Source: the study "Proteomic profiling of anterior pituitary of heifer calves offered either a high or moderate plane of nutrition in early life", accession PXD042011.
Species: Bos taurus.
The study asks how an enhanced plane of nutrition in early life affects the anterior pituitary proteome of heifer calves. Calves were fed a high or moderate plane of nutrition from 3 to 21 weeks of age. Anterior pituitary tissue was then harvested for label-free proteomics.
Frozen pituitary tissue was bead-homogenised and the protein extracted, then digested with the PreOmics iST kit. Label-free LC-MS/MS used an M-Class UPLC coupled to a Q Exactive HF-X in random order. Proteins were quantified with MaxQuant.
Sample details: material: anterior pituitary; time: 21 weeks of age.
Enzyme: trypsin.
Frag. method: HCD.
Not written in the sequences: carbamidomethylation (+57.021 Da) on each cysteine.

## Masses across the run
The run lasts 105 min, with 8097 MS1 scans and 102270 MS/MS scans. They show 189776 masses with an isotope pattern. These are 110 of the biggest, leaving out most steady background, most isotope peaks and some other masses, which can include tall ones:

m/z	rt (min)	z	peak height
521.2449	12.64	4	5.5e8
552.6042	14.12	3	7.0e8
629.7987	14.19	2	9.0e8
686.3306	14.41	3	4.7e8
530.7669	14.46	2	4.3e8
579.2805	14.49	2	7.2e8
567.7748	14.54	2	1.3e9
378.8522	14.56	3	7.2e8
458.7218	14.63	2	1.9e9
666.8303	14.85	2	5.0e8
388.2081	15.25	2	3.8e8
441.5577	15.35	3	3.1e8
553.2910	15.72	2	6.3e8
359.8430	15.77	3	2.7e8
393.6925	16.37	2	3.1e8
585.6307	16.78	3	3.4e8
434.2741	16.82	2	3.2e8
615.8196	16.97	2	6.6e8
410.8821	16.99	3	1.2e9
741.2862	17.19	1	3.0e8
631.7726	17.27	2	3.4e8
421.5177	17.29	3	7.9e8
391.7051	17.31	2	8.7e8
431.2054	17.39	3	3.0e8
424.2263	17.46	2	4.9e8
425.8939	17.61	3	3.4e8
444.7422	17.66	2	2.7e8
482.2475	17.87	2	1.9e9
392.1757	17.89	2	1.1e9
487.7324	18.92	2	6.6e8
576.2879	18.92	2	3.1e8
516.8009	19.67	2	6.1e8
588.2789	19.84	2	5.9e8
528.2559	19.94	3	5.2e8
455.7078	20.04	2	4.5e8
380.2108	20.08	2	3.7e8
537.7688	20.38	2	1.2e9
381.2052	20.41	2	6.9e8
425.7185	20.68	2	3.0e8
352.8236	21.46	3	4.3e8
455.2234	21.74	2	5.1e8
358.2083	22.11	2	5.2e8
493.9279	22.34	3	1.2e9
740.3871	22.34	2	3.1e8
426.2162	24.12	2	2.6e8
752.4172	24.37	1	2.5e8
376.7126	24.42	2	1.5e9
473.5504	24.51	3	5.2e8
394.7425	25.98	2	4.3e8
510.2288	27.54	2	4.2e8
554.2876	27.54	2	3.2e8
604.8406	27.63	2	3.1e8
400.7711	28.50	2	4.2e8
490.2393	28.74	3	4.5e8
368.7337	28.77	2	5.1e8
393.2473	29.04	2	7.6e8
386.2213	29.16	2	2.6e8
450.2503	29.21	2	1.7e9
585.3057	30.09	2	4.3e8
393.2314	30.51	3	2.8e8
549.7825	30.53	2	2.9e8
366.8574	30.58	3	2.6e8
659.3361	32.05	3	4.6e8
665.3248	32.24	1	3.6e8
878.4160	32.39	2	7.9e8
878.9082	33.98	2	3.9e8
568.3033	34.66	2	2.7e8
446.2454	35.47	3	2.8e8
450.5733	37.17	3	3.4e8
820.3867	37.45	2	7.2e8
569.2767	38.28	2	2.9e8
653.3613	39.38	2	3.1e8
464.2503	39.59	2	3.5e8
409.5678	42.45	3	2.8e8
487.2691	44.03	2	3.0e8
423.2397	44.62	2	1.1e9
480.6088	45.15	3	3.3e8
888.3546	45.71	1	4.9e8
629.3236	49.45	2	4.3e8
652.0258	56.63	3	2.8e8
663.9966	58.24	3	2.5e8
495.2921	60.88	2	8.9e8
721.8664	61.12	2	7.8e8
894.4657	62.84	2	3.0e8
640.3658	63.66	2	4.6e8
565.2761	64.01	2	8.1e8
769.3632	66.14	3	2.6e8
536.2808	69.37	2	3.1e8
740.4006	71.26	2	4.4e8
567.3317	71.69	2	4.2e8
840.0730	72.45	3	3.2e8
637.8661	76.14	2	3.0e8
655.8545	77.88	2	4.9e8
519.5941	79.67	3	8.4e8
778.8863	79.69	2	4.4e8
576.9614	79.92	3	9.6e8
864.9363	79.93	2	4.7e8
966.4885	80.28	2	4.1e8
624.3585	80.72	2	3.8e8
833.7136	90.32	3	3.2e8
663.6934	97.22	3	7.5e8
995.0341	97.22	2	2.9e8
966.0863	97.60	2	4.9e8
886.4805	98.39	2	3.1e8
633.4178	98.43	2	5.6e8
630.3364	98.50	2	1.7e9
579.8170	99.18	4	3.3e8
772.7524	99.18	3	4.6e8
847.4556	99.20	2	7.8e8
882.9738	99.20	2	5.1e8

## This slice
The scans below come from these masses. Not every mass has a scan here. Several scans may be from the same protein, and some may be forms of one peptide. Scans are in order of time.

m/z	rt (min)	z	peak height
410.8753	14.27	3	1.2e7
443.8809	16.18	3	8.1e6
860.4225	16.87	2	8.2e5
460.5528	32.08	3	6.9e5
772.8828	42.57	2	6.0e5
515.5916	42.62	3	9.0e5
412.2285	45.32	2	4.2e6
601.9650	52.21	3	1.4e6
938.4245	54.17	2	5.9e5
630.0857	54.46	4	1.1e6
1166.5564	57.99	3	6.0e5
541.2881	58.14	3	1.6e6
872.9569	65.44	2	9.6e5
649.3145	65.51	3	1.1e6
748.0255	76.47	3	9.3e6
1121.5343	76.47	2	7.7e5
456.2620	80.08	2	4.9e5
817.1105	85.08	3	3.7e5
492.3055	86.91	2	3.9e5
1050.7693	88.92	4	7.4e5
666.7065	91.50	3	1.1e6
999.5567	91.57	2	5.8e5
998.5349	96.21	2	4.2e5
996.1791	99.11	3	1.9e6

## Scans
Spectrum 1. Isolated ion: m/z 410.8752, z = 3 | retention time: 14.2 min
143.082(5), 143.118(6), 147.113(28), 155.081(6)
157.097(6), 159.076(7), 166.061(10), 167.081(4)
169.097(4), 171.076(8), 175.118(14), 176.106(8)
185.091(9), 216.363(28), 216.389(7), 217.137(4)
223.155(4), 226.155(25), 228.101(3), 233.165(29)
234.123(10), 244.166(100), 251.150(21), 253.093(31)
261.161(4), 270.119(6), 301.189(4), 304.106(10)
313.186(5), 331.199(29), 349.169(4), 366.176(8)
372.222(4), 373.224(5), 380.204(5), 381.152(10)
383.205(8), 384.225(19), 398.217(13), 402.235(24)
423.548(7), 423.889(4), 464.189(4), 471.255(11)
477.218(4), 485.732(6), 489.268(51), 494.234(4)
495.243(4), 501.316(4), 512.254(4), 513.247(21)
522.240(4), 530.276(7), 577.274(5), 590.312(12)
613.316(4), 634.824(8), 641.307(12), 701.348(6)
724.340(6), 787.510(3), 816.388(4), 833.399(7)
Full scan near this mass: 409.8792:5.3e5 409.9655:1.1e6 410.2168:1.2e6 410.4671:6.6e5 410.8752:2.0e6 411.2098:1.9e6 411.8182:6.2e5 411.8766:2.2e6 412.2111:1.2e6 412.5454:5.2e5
Explained peaks: y1 +K 147.113 | y2 +P 244.166 | y3 +S 331.199 | y4 +A 402.235 | y5 +S 489.268 | y6 +T 590.312 | y8 +DQ 833.399 | y9++ +H 485.732 | b2 +FI 261.161 | b3 +H 398.217 | b4 +D 513.247 | b5 +Q 641.307 | b9++ 494.234 | y2-H2O 226.155 | y3-H2O 313.186 | y3-H2O++ 157.097 | y4-H2O 384.225 | y5-H2O 471.255 | y7-NH3 701.348 | y9-NH3++ 477.218 | b3-H2O 380.204 | b4-H2O 495.243 | b6-H2O 724.340 | a2 233.165 | internal SA 159.076 | internal SP-H2O 167.081 | internal SP 185.091 | internal IH-CO 223.155 | internal IH 251.150 | internal HD 253.093 | internal IHD 366.176 | internal HDQ 381.152
Proposed peptides:
#1 FIHDQTSASPK, 99%
Source protein: Tricarboxylate transport protein, mitochondrial (SLC25A1, P79110)

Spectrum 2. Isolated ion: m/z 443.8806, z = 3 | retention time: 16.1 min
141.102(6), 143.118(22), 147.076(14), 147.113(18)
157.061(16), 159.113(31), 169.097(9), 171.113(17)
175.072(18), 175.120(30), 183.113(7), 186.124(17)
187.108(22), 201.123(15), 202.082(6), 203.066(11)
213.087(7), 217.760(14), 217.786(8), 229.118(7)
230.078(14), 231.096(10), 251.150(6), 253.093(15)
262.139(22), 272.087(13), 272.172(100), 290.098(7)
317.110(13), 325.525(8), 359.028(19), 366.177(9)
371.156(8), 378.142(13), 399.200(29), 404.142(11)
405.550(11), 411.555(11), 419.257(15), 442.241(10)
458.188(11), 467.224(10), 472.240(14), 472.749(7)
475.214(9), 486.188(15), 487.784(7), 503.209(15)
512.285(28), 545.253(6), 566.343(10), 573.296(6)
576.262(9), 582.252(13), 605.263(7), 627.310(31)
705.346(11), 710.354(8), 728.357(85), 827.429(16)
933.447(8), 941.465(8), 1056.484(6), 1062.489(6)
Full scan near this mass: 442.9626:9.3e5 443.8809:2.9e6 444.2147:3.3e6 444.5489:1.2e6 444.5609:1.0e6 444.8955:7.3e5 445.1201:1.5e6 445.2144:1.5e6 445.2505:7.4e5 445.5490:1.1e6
Explained peaks: y1 +K 147.113 | y2 +D 262.139 | y3 +H 399.200 | y4 +L 512.285 | y5 +D 627.310 | y6 +T 728.357 | y7 +V 827.429 | y8 +N 941.465 | y9 +D 1056.484 | b2 +VS 187.108 | b5 +SDN 503.209 | y6-H2O 710.354 | b2-H2O 169.097 | b4-H2O 371.156 | b5-NH3 486.188 | a2 159.113 | a5 475.214 | internal SSD-H2O 272.087 | internal SSD 290.098 | internal SDN 317.110 | internal DLH 366.177 | internal SSDN 404.142 | internal TDLH 467.224
Proposed peptides:
#1 VSSDNVTDLHDK, 75%

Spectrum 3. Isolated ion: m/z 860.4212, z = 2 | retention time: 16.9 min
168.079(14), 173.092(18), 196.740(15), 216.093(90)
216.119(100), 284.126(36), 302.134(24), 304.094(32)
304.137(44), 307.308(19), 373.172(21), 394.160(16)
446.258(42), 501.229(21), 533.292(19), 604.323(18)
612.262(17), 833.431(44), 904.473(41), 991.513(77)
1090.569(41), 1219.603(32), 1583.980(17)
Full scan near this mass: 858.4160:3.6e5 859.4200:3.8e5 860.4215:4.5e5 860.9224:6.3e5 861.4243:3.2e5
Explained peaks: y4 446.258 | y5 +S 533.292 | y6 +A 604.323 | y8 +TQ 833.431 | y9 +A 904.473 | y10 +S 991.513 | y11 +V 1090.569 | y12 +E 1219.603 | b2 +AT 173.092 | b3 +E 302.134 | b4 +A 373.172 | b5 +Q 501.229 | b3-H2O 284.126 | b6-H2O 612.262
Proposed peptides:
#1 ATEAQEVSATQASPTTK, 99%
Source protein: MAGE family member D2 (MAGED2, Q17QL4)

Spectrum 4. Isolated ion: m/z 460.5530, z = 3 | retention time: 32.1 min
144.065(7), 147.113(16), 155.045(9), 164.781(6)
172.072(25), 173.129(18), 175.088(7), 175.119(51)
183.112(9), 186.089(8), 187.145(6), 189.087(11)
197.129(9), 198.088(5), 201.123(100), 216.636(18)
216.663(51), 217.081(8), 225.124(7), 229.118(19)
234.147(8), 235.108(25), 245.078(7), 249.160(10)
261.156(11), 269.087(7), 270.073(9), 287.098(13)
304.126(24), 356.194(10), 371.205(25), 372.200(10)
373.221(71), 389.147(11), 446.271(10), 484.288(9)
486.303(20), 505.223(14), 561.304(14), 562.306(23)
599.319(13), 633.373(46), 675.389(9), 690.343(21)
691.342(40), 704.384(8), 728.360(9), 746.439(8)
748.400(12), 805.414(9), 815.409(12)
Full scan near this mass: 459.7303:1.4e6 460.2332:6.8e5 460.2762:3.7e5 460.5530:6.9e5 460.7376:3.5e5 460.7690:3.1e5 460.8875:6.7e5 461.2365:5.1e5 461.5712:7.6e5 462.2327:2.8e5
Explained peaks: y1 +K 147.113 | y2 +N 261.156 | y4 +DE 505.223 | b3 +RVD 371.205 | b4 +I 484.288 | b5 +D 599.319 | b6 +E 728.360
Proposed peptides:
#1 RVDIDEFDENK, 90%
Source protein: Actin-related protein 2/3 complex subunit 5-like protein (ARPC5L, Q5E963)

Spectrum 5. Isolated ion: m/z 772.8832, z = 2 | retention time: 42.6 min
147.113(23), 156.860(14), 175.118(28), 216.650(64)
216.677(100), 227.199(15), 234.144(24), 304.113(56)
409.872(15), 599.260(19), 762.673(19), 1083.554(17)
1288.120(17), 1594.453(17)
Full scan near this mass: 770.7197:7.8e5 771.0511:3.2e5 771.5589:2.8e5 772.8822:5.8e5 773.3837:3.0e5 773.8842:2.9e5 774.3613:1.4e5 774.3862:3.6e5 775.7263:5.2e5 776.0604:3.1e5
Explained peaks: y1 +K 147.113 | y2 +S 234.144 | y9 1083.554 | b5 599.260
Proposed peptides:
#1 GFQEHIIEVEESK, 90%
Source protein: Nucleoprotein TPR (TPR, A0AAA9T4R9)

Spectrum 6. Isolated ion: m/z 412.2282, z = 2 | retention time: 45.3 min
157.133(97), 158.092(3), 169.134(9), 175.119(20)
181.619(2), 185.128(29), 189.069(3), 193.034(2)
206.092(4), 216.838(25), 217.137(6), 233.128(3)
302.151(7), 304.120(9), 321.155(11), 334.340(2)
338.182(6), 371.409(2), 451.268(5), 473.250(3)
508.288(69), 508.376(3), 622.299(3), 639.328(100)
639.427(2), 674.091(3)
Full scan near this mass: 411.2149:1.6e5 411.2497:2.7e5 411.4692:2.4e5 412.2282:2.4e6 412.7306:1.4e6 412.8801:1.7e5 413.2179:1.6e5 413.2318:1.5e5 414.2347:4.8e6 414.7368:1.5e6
Explained peaks: y1 +R 175.119 | y2 +Y 338.182 | y3 +L 451.268 | y4 +G 508.288 | y5 +M 639.328 | b2 +AL 185.128 | y1-NH3 158.092 | y2-NH3 321.155 | y5-NH3 622.299 | a2 157.133 | internal MG 189.069 | internal LMG 302.151
Proposed peptides:
#1 ALMGLYR, 80%
#2 AIMGLYR, 15%
Mass alone cannot separate the I and L versions.
Source protein: Trifunctional enzyme subunit alpha, mitochondrial (HADHA, Q3SZ00)

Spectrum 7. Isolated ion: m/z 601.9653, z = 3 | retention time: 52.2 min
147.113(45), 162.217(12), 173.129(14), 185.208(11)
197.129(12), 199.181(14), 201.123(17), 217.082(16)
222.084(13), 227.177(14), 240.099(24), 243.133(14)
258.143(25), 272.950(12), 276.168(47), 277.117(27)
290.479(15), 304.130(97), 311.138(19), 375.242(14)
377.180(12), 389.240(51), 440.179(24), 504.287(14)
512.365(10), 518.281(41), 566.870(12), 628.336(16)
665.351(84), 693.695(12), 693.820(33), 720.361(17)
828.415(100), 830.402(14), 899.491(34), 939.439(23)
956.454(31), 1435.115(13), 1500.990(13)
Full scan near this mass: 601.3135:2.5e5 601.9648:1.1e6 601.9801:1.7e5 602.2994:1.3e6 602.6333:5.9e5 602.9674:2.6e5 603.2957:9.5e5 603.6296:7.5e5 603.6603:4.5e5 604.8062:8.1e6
Explained peaks: y1 +K 147.113 | y3 +IE 389.240 | y4 +E 518.281 | y5 +F 665.351 | y6 +Y 828.415 | y7 +Q 956.454 | b2 +FK 276.168 | b3 +V 375.242 | b4 +E 504.287 | b6 +SE 720.361 | y2-H2O 258.143 | y7-NH3 939.439 | b7-H2O 830.402 | internal ES 217.082 | internal EI 243.133 | internal FE 277.117 | internal YF 311.138 | internal YFE 440.179
Proposed peptides:
#1 FKVESEQQYFEIEK, 99%
Source protein: Nucleoprotein TPR (TPR, A0AAA9T4R9)

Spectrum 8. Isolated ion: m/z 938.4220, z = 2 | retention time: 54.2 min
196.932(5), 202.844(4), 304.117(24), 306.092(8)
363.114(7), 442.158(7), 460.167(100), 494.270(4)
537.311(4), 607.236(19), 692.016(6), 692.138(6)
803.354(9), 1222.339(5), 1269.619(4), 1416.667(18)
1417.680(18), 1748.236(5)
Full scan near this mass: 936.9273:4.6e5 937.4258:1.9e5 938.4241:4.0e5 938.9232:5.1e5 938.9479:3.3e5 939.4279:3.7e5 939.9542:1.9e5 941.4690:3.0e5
Explained peaks: y13 1269.619 | b6 607.236
Proposed peptides:
#1 M(ox)AGTETGDAAGTEAPQPQK, 45%
Source protein: tRNA (guanine-N(7)-)-methyltransferase (METTL1, Q2YDF1), if the peptide is right

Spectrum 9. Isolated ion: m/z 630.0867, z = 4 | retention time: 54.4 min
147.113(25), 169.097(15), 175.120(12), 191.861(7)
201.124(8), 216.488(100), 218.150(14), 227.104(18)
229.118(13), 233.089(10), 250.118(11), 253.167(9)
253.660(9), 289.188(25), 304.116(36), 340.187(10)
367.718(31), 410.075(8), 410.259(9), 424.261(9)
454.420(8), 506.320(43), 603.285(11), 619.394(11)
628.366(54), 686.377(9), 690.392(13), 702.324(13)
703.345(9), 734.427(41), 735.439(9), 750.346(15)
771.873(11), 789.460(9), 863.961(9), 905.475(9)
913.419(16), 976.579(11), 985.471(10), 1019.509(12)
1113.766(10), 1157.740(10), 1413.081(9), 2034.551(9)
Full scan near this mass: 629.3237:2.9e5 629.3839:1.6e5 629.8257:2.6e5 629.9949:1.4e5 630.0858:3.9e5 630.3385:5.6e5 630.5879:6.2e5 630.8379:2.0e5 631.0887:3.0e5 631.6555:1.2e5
Explained peaks: y1 +K 147.113 | y2 +A 218.150 | y3 +A 289.188 | y6 +PEI 628.366 | y8 +NY 905.475 | y9 +N 1019.509 | y14++ 771.873 | b4 506.320 | b4++ 253.660 | b5 +L 619.394 | b6 +D 734.427 | b6++ 367.718 | b7++ +I 424.261 | b15++ 863.961 | y2-NH3 201.124 | b2-NH3 253.167 | b12-H2O++ 690.392 | internal PE 227.104 | internal LD 229.118 | internal PEI 340.187
Proposed peptides:
#1 LRVHLDIQVGEHTNNYPEIAAK, 99%
Source protein: TMED4 protein (TMED4, A4FV10)

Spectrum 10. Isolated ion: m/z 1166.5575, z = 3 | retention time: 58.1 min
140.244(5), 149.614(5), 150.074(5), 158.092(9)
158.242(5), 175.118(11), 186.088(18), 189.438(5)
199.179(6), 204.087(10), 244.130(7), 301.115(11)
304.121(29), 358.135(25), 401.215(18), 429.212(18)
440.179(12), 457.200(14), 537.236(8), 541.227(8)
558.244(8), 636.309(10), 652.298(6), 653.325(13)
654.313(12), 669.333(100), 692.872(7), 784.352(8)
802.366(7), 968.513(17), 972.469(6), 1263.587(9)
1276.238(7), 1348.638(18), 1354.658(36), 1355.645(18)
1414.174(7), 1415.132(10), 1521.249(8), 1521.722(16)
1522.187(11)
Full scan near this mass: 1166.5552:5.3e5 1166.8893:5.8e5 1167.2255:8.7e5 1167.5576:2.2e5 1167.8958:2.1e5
Explained peaks: y1 +R 175.118 | y3 +PE 401.215 | y6 +PGN 669.333 | y9 +LSV 968.513 | y13 1354.658 | y24++ 1263.587 | y26++ +GI 1348.638 | y27++ +M 1414.174 | y29++ +TL 1521.249 | b2 +NA 186.088 | b3 +D 301.115 | b4 +G 358.135 | b5 +V 457.200 | b6 +T 558.244 | b8 +LM 802.366 | b10 +GI 972.469 | y6-NH3 652.298 | b5-NH3 440.179 | b6-NH3 541.227 | b7-H2O 653.325 | b7-NH3 654.313 | b8-H2O 784.352 | b14-NH3 1355.645 | a2 158.092
Proposed peptides:
#1 NADGVTLMGINQTGDQASQNKPSSDLSVPGNPER, 90%
Source protein: Protein kinase C and casein kinase substrate in neurons 2 (PACSIN2, Q1RMR9)

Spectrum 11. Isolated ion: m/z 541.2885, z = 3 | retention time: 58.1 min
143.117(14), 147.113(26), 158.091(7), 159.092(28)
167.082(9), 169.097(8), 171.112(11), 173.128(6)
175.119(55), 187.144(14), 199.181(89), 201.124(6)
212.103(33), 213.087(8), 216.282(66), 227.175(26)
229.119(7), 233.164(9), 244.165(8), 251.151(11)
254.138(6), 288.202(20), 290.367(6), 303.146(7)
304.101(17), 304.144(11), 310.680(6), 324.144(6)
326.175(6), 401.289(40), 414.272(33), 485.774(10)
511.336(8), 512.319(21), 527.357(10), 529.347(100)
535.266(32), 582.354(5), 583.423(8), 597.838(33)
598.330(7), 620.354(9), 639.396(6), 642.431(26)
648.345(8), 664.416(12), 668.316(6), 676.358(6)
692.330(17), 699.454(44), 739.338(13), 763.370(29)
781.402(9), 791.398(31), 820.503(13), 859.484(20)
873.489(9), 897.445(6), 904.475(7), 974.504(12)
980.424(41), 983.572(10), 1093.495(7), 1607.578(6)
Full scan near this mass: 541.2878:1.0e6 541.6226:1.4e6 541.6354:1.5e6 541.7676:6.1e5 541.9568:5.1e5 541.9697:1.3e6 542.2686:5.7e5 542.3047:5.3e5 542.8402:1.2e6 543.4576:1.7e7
Explained peaks: y1 +R 175.119 | y2 +L 288.202 | y3 +I 401.289 | y4 +Q 529.347 | y5 +L 642.431 | y6 +G 699.454 | y7 +C 859.484 | y8 +D 974.504 | b4 535.266 | b5 +L 648.345 | b6 +D 763.370 | b8 +CG 980.424 | b9 +L 1093.495 | y1-NH3 158.091 | y4-H2O 511.336 | y4-NH3 512.319 | b2-NH3 303.146 | a5 620.354
Proposed peptides:
#1 YRNTLDCGLQILR, 99%
Source protein: Tricarboxylate transport protein, mitochondrial (SLC25A1, P79110)

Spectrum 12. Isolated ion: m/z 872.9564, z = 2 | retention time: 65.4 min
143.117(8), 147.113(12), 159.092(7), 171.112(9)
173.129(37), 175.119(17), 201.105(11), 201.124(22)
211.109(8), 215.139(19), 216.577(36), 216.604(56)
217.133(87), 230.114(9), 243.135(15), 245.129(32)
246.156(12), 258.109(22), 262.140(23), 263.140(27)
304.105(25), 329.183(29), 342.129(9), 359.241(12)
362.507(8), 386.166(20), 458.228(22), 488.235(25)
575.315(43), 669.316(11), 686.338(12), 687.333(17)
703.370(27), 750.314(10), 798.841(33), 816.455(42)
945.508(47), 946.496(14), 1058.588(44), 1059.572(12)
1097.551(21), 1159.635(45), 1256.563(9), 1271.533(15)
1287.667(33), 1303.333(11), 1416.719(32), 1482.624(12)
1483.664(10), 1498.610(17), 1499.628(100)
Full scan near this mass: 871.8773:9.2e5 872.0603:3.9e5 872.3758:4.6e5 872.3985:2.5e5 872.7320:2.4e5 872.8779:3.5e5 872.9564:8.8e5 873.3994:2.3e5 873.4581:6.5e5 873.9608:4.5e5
Explained peaks: y1 +R 175.119 | y2 +A 246.156 | y3 +L 359.241 | y5 +SE 575.315 | y6 +Q 703.370 | y7 +L 816.455 | y8 +E 945.508 | y9 +L 1058.588 | y10 +T 1159.635 | b2 +SL 201.124 | b3 +Q 329.183 | b4 +E 458.228 | b6 +QT 687.333 | b6-H2O 669.316 | a2 173.129 | internal TL 215.139 | internal QT 230.114 | internal LE 243.135 | internal QE 258.109 | internal QEQ 386.166
Proposed peptides:
#1 SLQEQTLELQSELAR, 99%
Source protein: Nucleoprotein TPR (TPR, A0AAA9T4R9)

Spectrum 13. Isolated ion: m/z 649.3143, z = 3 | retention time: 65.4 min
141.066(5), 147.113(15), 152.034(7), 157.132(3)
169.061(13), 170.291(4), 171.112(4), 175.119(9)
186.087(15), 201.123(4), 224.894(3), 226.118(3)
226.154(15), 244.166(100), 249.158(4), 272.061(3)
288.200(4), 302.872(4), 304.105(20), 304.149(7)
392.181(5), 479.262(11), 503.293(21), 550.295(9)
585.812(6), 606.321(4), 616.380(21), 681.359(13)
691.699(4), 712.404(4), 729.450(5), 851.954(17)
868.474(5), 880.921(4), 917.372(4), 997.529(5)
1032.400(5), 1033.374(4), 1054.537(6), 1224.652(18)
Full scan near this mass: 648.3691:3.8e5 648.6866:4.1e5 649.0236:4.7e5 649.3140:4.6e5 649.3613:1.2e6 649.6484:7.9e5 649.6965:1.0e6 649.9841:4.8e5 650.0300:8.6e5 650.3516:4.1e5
Explained peaks: y1 +R 175.119 | y2 +L 288.200 | y4 +SQ 503.293 | y5 +L 616.380 | y6 +L 729.450 | y15++ 880.921 | b2 +GQ 186.087 | b2-NH3 169.061
Proposed peptides:
#1 GQPSNKEDMDDLLSQLR, 90%
Source protein: Nucleoprotein TPR (TPR, A0AAA9T4R9)

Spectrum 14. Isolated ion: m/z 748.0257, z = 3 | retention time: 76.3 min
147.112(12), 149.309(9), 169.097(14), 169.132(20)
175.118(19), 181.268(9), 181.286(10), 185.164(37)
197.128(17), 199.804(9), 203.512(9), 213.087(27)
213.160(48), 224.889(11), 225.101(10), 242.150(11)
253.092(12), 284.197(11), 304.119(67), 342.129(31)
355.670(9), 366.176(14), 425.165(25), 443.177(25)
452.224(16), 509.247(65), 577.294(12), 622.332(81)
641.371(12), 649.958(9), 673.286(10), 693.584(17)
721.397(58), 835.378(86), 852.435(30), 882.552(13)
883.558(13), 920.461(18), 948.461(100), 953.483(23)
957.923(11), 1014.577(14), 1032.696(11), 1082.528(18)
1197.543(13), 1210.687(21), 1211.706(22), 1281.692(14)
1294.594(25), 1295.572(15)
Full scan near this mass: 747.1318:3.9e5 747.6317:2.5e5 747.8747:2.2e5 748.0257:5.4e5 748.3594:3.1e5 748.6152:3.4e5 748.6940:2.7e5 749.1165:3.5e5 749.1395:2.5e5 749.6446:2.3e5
Explained peaks: y1 +R 175.118 | y3 +NY 452.224 | y4 +G 509.247 | y5 +I 622.332 | y6 +V 721.397 | y7 +M 852.435 | y8 +T 953.483 | y9 +E 1082.528 | y10 +D 1197.543 | y11 +P 1294.594 | b4 577.294 | b6 +EE 835.378 | b7 +I 948.461 | a7 920.461 | internal VI-CO 185.164 | internal PD 213.087 | internal VI 213.160 | internal PDE 342.129 | internal PDET 443.177 | internal PDETMV 673.286
Proposed peptides:
#1 RCFIEEIPDETMVIGNYR, 99%
Source protein: TMED4 protein (TMED4, A4FV10)

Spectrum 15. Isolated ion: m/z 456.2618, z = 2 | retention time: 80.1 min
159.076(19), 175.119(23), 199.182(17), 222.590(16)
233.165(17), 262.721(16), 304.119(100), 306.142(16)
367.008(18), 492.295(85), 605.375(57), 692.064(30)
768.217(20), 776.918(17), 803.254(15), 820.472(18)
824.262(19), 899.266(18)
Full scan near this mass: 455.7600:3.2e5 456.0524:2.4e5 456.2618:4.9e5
Explained peaks: y1 +R 175.119 | y4 +GFL 492.295 | y5 +L 605.375 | b2 +TG 159.076 | b3 +F 306.142
Proposed peptides:
#1 TGFLGFLR as its M+1 isotope, 98%
Source protein: Disco interacting A (DIP2A, A0A3Q1MEE5)

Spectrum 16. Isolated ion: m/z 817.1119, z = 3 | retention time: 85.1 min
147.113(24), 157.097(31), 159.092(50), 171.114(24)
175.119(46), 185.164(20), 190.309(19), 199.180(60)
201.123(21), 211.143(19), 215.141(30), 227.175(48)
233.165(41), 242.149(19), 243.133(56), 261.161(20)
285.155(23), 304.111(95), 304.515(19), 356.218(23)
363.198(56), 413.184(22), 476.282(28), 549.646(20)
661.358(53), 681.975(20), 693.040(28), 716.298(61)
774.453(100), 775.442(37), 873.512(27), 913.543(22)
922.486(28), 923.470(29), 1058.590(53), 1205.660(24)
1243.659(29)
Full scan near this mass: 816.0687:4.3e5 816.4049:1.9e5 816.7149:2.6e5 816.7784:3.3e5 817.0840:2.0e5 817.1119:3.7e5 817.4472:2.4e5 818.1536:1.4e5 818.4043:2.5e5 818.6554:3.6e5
Explained peaks: y1 +R 175.119 | y3 +ST 363.198 | y4 +I 476.282 | y6 +NA 661.358 | y7 +I 774.453 | y8 +V 873.512 | y10 +GQ 1058.590 | y11 +F 1205.660 | b2 +LL 227.175 | b11 1243.659 | a2 199.180 | internal GQV 285.155
Proposed peptides:
#1 LLISKPNNAYEFGQVINAISTR as its M+1 isotope, 90%
Source protein: Sperm associated antigen 1 (SPAG1, A0A3Q1MM09)

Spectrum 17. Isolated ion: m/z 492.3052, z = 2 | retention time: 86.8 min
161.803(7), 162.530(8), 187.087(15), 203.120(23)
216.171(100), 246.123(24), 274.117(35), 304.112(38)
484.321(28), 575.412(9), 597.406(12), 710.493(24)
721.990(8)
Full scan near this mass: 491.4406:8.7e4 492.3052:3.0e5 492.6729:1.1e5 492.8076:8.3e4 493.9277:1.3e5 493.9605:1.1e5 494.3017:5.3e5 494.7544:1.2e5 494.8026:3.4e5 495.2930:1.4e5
Explained peaks: y4 484.321 | y5 +L 597.406 | y6 +L 710.493 | b2 +SW 274.117 | a2 246.123
Proposed peptides:
#1 SWLLPVIR, 90%
Source protein: Ribosomal RNA processing 12 homolog (RRP12, A0A3Q1M070)

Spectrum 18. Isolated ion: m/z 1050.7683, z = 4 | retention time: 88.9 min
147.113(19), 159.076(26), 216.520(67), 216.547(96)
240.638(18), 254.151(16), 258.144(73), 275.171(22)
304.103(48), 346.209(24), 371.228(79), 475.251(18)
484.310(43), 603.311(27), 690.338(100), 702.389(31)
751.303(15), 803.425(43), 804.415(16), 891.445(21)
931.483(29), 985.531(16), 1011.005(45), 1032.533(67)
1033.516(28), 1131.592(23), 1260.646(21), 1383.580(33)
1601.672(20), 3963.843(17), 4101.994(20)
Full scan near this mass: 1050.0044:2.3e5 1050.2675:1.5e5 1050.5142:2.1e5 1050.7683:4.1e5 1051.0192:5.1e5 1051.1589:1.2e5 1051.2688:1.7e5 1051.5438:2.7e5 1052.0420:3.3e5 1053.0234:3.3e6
Explained peaks: y1 +K 147.113 | y2 +Q 275.171 | y3 +A 346.209 | y4 +E 475.251 | y5 +Q 603.311 | y6 +S 690.338 | y7 +I 803.425 | y8 +Q 931.483 | y9 +T 1032.533 | y10 +V 1131.592 | y11 +E 1260.646 | b2 +SA 159.076 | b3 +V 258.144 | b4 +L 371.228 | b5 +I 484.310
Proposed peptides:
#1 SAVLISTKPGCFIAGADLNMLNSCTTSQEVTQISQEAQK as its M+2 isotope, 90%
Source protein: Trifunctional enzyme subunit alpha, mitochondrial (HADHA, Q3SZ00)

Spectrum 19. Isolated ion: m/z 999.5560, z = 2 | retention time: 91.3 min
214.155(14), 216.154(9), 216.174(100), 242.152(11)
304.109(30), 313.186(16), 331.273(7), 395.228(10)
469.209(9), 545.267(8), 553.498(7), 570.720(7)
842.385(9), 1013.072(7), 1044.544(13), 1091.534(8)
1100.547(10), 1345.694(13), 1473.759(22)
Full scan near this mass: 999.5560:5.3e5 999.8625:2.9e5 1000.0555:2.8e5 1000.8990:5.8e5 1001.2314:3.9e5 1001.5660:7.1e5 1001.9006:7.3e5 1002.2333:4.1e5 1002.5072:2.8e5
Explained peaks: y14 1345.694 | y16 +GA 1473.759 | b2 +QL 242.152 | b3 +A 313.186 | b4-NH3 395.228 | a2 214.155
Proposed peptides:
#1 QLAVLGAGLMGAGIAQVSVDK, 60%
Source protein: Trifunctional enzyme subunit alpha, mitochondrial (HADHA, Q3SZ00), if the peptide is right

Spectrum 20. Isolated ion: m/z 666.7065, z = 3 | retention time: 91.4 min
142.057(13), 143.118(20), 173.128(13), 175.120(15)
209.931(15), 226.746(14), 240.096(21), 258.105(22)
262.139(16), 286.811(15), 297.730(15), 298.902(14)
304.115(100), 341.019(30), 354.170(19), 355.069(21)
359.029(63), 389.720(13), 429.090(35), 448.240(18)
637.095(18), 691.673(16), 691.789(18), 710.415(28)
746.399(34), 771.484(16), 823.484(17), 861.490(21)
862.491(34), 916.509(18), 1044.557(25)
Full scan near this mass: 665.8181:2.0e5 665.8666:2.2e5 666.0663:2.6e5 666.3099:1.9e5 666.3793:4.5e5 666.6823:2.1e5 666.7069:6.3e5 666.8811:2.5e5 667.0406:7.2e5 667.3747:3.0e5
Explained peaks: y2 +DK 262.139 | y4 +SV 448.240 | y7 +AQV 746.399 | y9 +GI 916.509 | y11 +GA 1044.557 | b8 710.415
Proposed peptides:
#1 QLAVLGAGLMGAGIAQVSVDK, 90%
Source protein: Trifunctional enzyme subunit alpha, mitochondrial (HADHA, Q3SZ00)

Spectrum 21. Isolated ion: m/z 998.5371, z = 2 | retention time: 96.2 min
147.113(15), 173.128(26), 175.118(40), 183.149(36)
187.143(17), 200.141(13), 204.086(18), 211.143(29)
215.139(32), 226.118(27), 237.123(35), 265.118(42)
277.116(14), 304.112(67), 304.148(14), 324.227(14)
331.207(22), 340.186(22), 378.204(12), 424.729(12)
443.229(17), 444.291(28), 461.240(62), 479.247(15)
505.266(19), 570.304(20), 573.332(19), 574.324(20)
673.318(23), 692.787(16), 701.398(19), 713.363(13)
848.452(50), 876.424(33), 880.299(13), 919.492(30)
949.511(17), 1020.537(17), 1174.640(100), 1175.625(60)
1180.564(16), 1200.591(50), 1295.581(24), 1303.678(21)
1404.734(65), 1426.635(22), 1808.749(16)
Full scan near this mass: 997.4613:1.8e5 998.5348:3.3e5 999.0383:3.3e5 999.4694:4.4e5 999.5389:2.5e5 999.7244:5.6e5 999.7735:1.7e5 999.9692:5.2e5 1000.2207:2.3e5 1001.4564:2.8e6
Explained peaks: y1 +K 147.113 | y10 1174.640 | y11 +E 1303.678 | y12 +T 1404.734 | b2 +TY 265.118 | b3 +L 378.204 | b4 +T 479.247 | b8 919.492 | b4-H2O 461.240 | b5-H2O 574.324 | a2 237.123
Proposed peptides:
#1 TYLTITEPQLVNSFLEK, 99%
Source protein: Ribosomal RNA processing 12 homolog (RRP12, A0A3Q1M070)
Likely interfering peptide: YGELLHYPQVPGSASEGDSQEPLLMDCTAFQELGVR (4+, m/z 999.22): y1 175.118 | y3 331.207 | y4 444.291 | y5 573.332 | b6 713.363 | b7 876.424 | y12 1426.635

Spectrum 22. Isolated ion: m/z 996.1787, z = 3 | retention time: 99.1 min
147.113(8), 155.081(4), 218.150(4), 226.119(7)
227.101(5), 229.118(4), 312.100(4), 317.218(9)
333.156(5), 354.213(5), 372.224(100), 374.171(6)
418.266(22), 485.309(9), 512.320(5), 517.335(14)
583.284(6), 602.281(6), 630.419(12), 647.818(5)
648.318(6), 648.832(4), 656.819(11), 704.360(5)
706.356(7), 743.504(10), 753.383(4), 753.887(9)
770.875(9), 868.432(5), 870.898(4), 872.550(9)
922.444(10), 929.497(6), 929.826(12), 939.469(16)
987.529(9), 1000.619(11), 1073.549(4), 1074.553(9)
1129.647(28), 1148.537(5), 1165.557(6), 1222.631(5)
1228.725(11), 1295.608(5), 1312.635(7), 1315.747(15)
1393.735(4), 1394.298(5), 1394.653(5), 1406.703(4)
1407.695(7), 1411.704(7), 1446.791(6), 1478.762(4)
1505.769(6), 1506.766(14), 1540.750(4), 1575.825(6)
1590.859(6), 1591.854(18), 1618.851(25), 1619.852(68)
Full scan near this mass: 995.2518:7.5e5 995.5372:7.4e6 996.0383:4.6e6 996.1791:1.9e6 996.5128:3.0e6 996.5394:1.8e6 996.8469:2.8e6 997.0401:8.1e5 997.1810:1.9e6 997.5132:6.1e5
Explained peaks: y1 +K 147.113 | y3 +GI 317.218 | y4 +T 418.266 | y5 +V 517.335 | y6 +L 630.419 | y7 +I 743.504 | y8 +E 872.550 | y10 +EQ 1129.647 | y11 +V 1228.725 | y12 +S 1315.747 | y13 +M 1446.791 | y14 +E 1575.825 | b8 868.432 | b9 +A 939.469 | b11 +PE 1165.557 | b11++ 583.284 | b12 +F 1312.635 | b12++ 656.819 | b13 +V 1411.704 | b13++ 706.356 | b14 +E 1540.750 | b14++ 770.875 | b9-NH3 922.444 | b11-NH3 1148.537 | b12-NH3 1295.608 | b12-H2O++ 647.818 | internal PE 227.101 | internal VE 229.118 | internal PEF 374.171 | internal PEFVE 602.281 | b12-H2O++ 13C 648.318
Proposed peptides:
#1 QFAAIHAEAPEFVEMSVEQEILVTGIK, 99%
Source protein: ATP synthase F(1) complex catalytic subunit beta, mitochondrial (ATP5F1B, P00829)
Likely interfering peptide: RLLEGMEMIFGQVIPGAK (2+, m/z 995.03): y2 218.150 | y4 372.224 | y5 485.309 | b4 512.320 | b9 1073.549

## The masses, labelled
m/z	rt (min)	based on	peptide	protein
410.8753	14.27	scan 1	FIHDQTSASPK	SLC25A1
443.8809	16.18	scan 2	VSSDNVTDLHDK (uncertain)	-
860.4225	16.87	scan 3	ATEAQEVSATQASPTTK	MAGED2
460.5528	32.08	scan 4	RVDIDEFDENK	ARPC5L
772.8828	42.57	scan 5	GFQEHIIEVEESK	TPR
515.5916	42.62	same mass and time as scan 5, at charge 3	GFQEHIIEVEESK	TPR
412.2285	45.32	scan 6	ALMGLYR (I or L uncertain)	HADHA
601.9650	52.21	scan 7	FKVESEQQYFEIEK	TPR
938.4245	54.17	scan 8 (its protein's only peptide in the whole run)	M(ox)AGTETGDAAGTEAPQPQK (only a guess)	METTL1, if the peptide is right (rests on one peptide)
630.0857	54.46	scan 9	LRVHLDIQVGEHTNNYPEIAAK	TMED4
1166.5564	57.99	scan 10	NADGVTLMGINQTGDQASQNKPSSDLSVPGNPER	PACSIN2
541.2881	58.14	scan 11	YRNTLDCGLQILR	SLC25A1
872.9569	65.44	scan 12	SLQEQTLELQSELAR	TPR
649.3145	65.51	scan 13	GQPSNKEDMDDLLSQLR	TPR
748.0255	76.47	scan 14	RCFIEEIPDETMVIGNYR	TMED4
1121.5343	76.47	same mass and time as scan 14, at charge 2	RCFIEEIPDETMVIGNYR	TMED4
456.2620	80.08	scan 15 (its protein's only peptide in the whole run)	TGFLGFLR as its M+1 isotope	DIP2A (rests on one peptide)
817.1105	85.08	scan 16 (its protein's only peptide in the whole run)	LLISKPNNAYEFGQVINAISTR as its M+1 isotope	SPAG1 (rests on one peptide)
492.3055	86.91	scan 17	SWLLPVIR	RRP12
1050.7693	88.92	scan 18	SAVLISTKPGCFIAGADLNMLNSCTTSQEVTQISQEAQK as its M+2 isotope	HADHA
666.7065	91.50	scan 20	QLAVLGAGLMGAGIAQVSVDK	HADHA
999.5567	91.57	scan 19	QLAVLGAGLMGAGIAQVSVDK (uncertain)	HADHA, if the peptide is right
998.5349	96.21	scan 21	TYLTITEPQLVNSFLEK	RRP12
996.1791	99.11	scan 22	QFAAIHAEAPEFVEMSVEQEILVTGIK	ATP5F1B

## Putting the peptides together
- Scans 1 and 11: 2 peptides of Tricarboxylate transport protein, mitochondrial (SLC25A1, P79110). These scans cover residues 150-160 and 256-268 of its 311 residues.
- Scans 5, 7, 12 and 13: 4 peptides of Nucleoprotein TPR (TPR, A0AAA9T4R9). These scans cover residues 122-135, 399-411, 1000-1016 and 1587-1601 of its 2436 residues.
- Scans 6, 18 and 20: 3 peptides of Trifunctional enzyme subunit alpha, mitochondrial (HADHA, Q3SZ00). These scans cover residues 87-125, 338-344 and 363-383 of its 763 residues. Scan 19 may belong here too.
- Scans 9 and 14: 2 peptides of TMED4 protein (TMED4, A4FV10). These scans cover residues 54-71 and 143-164 of its 241 residues.
- Scans 17 and 21: 2 peptides of Ribosomal RNA processing 12 homolog (RRP12, A0A3Q1M070). These scans cover residues 614-621 and 766-782 of its 1341 residues.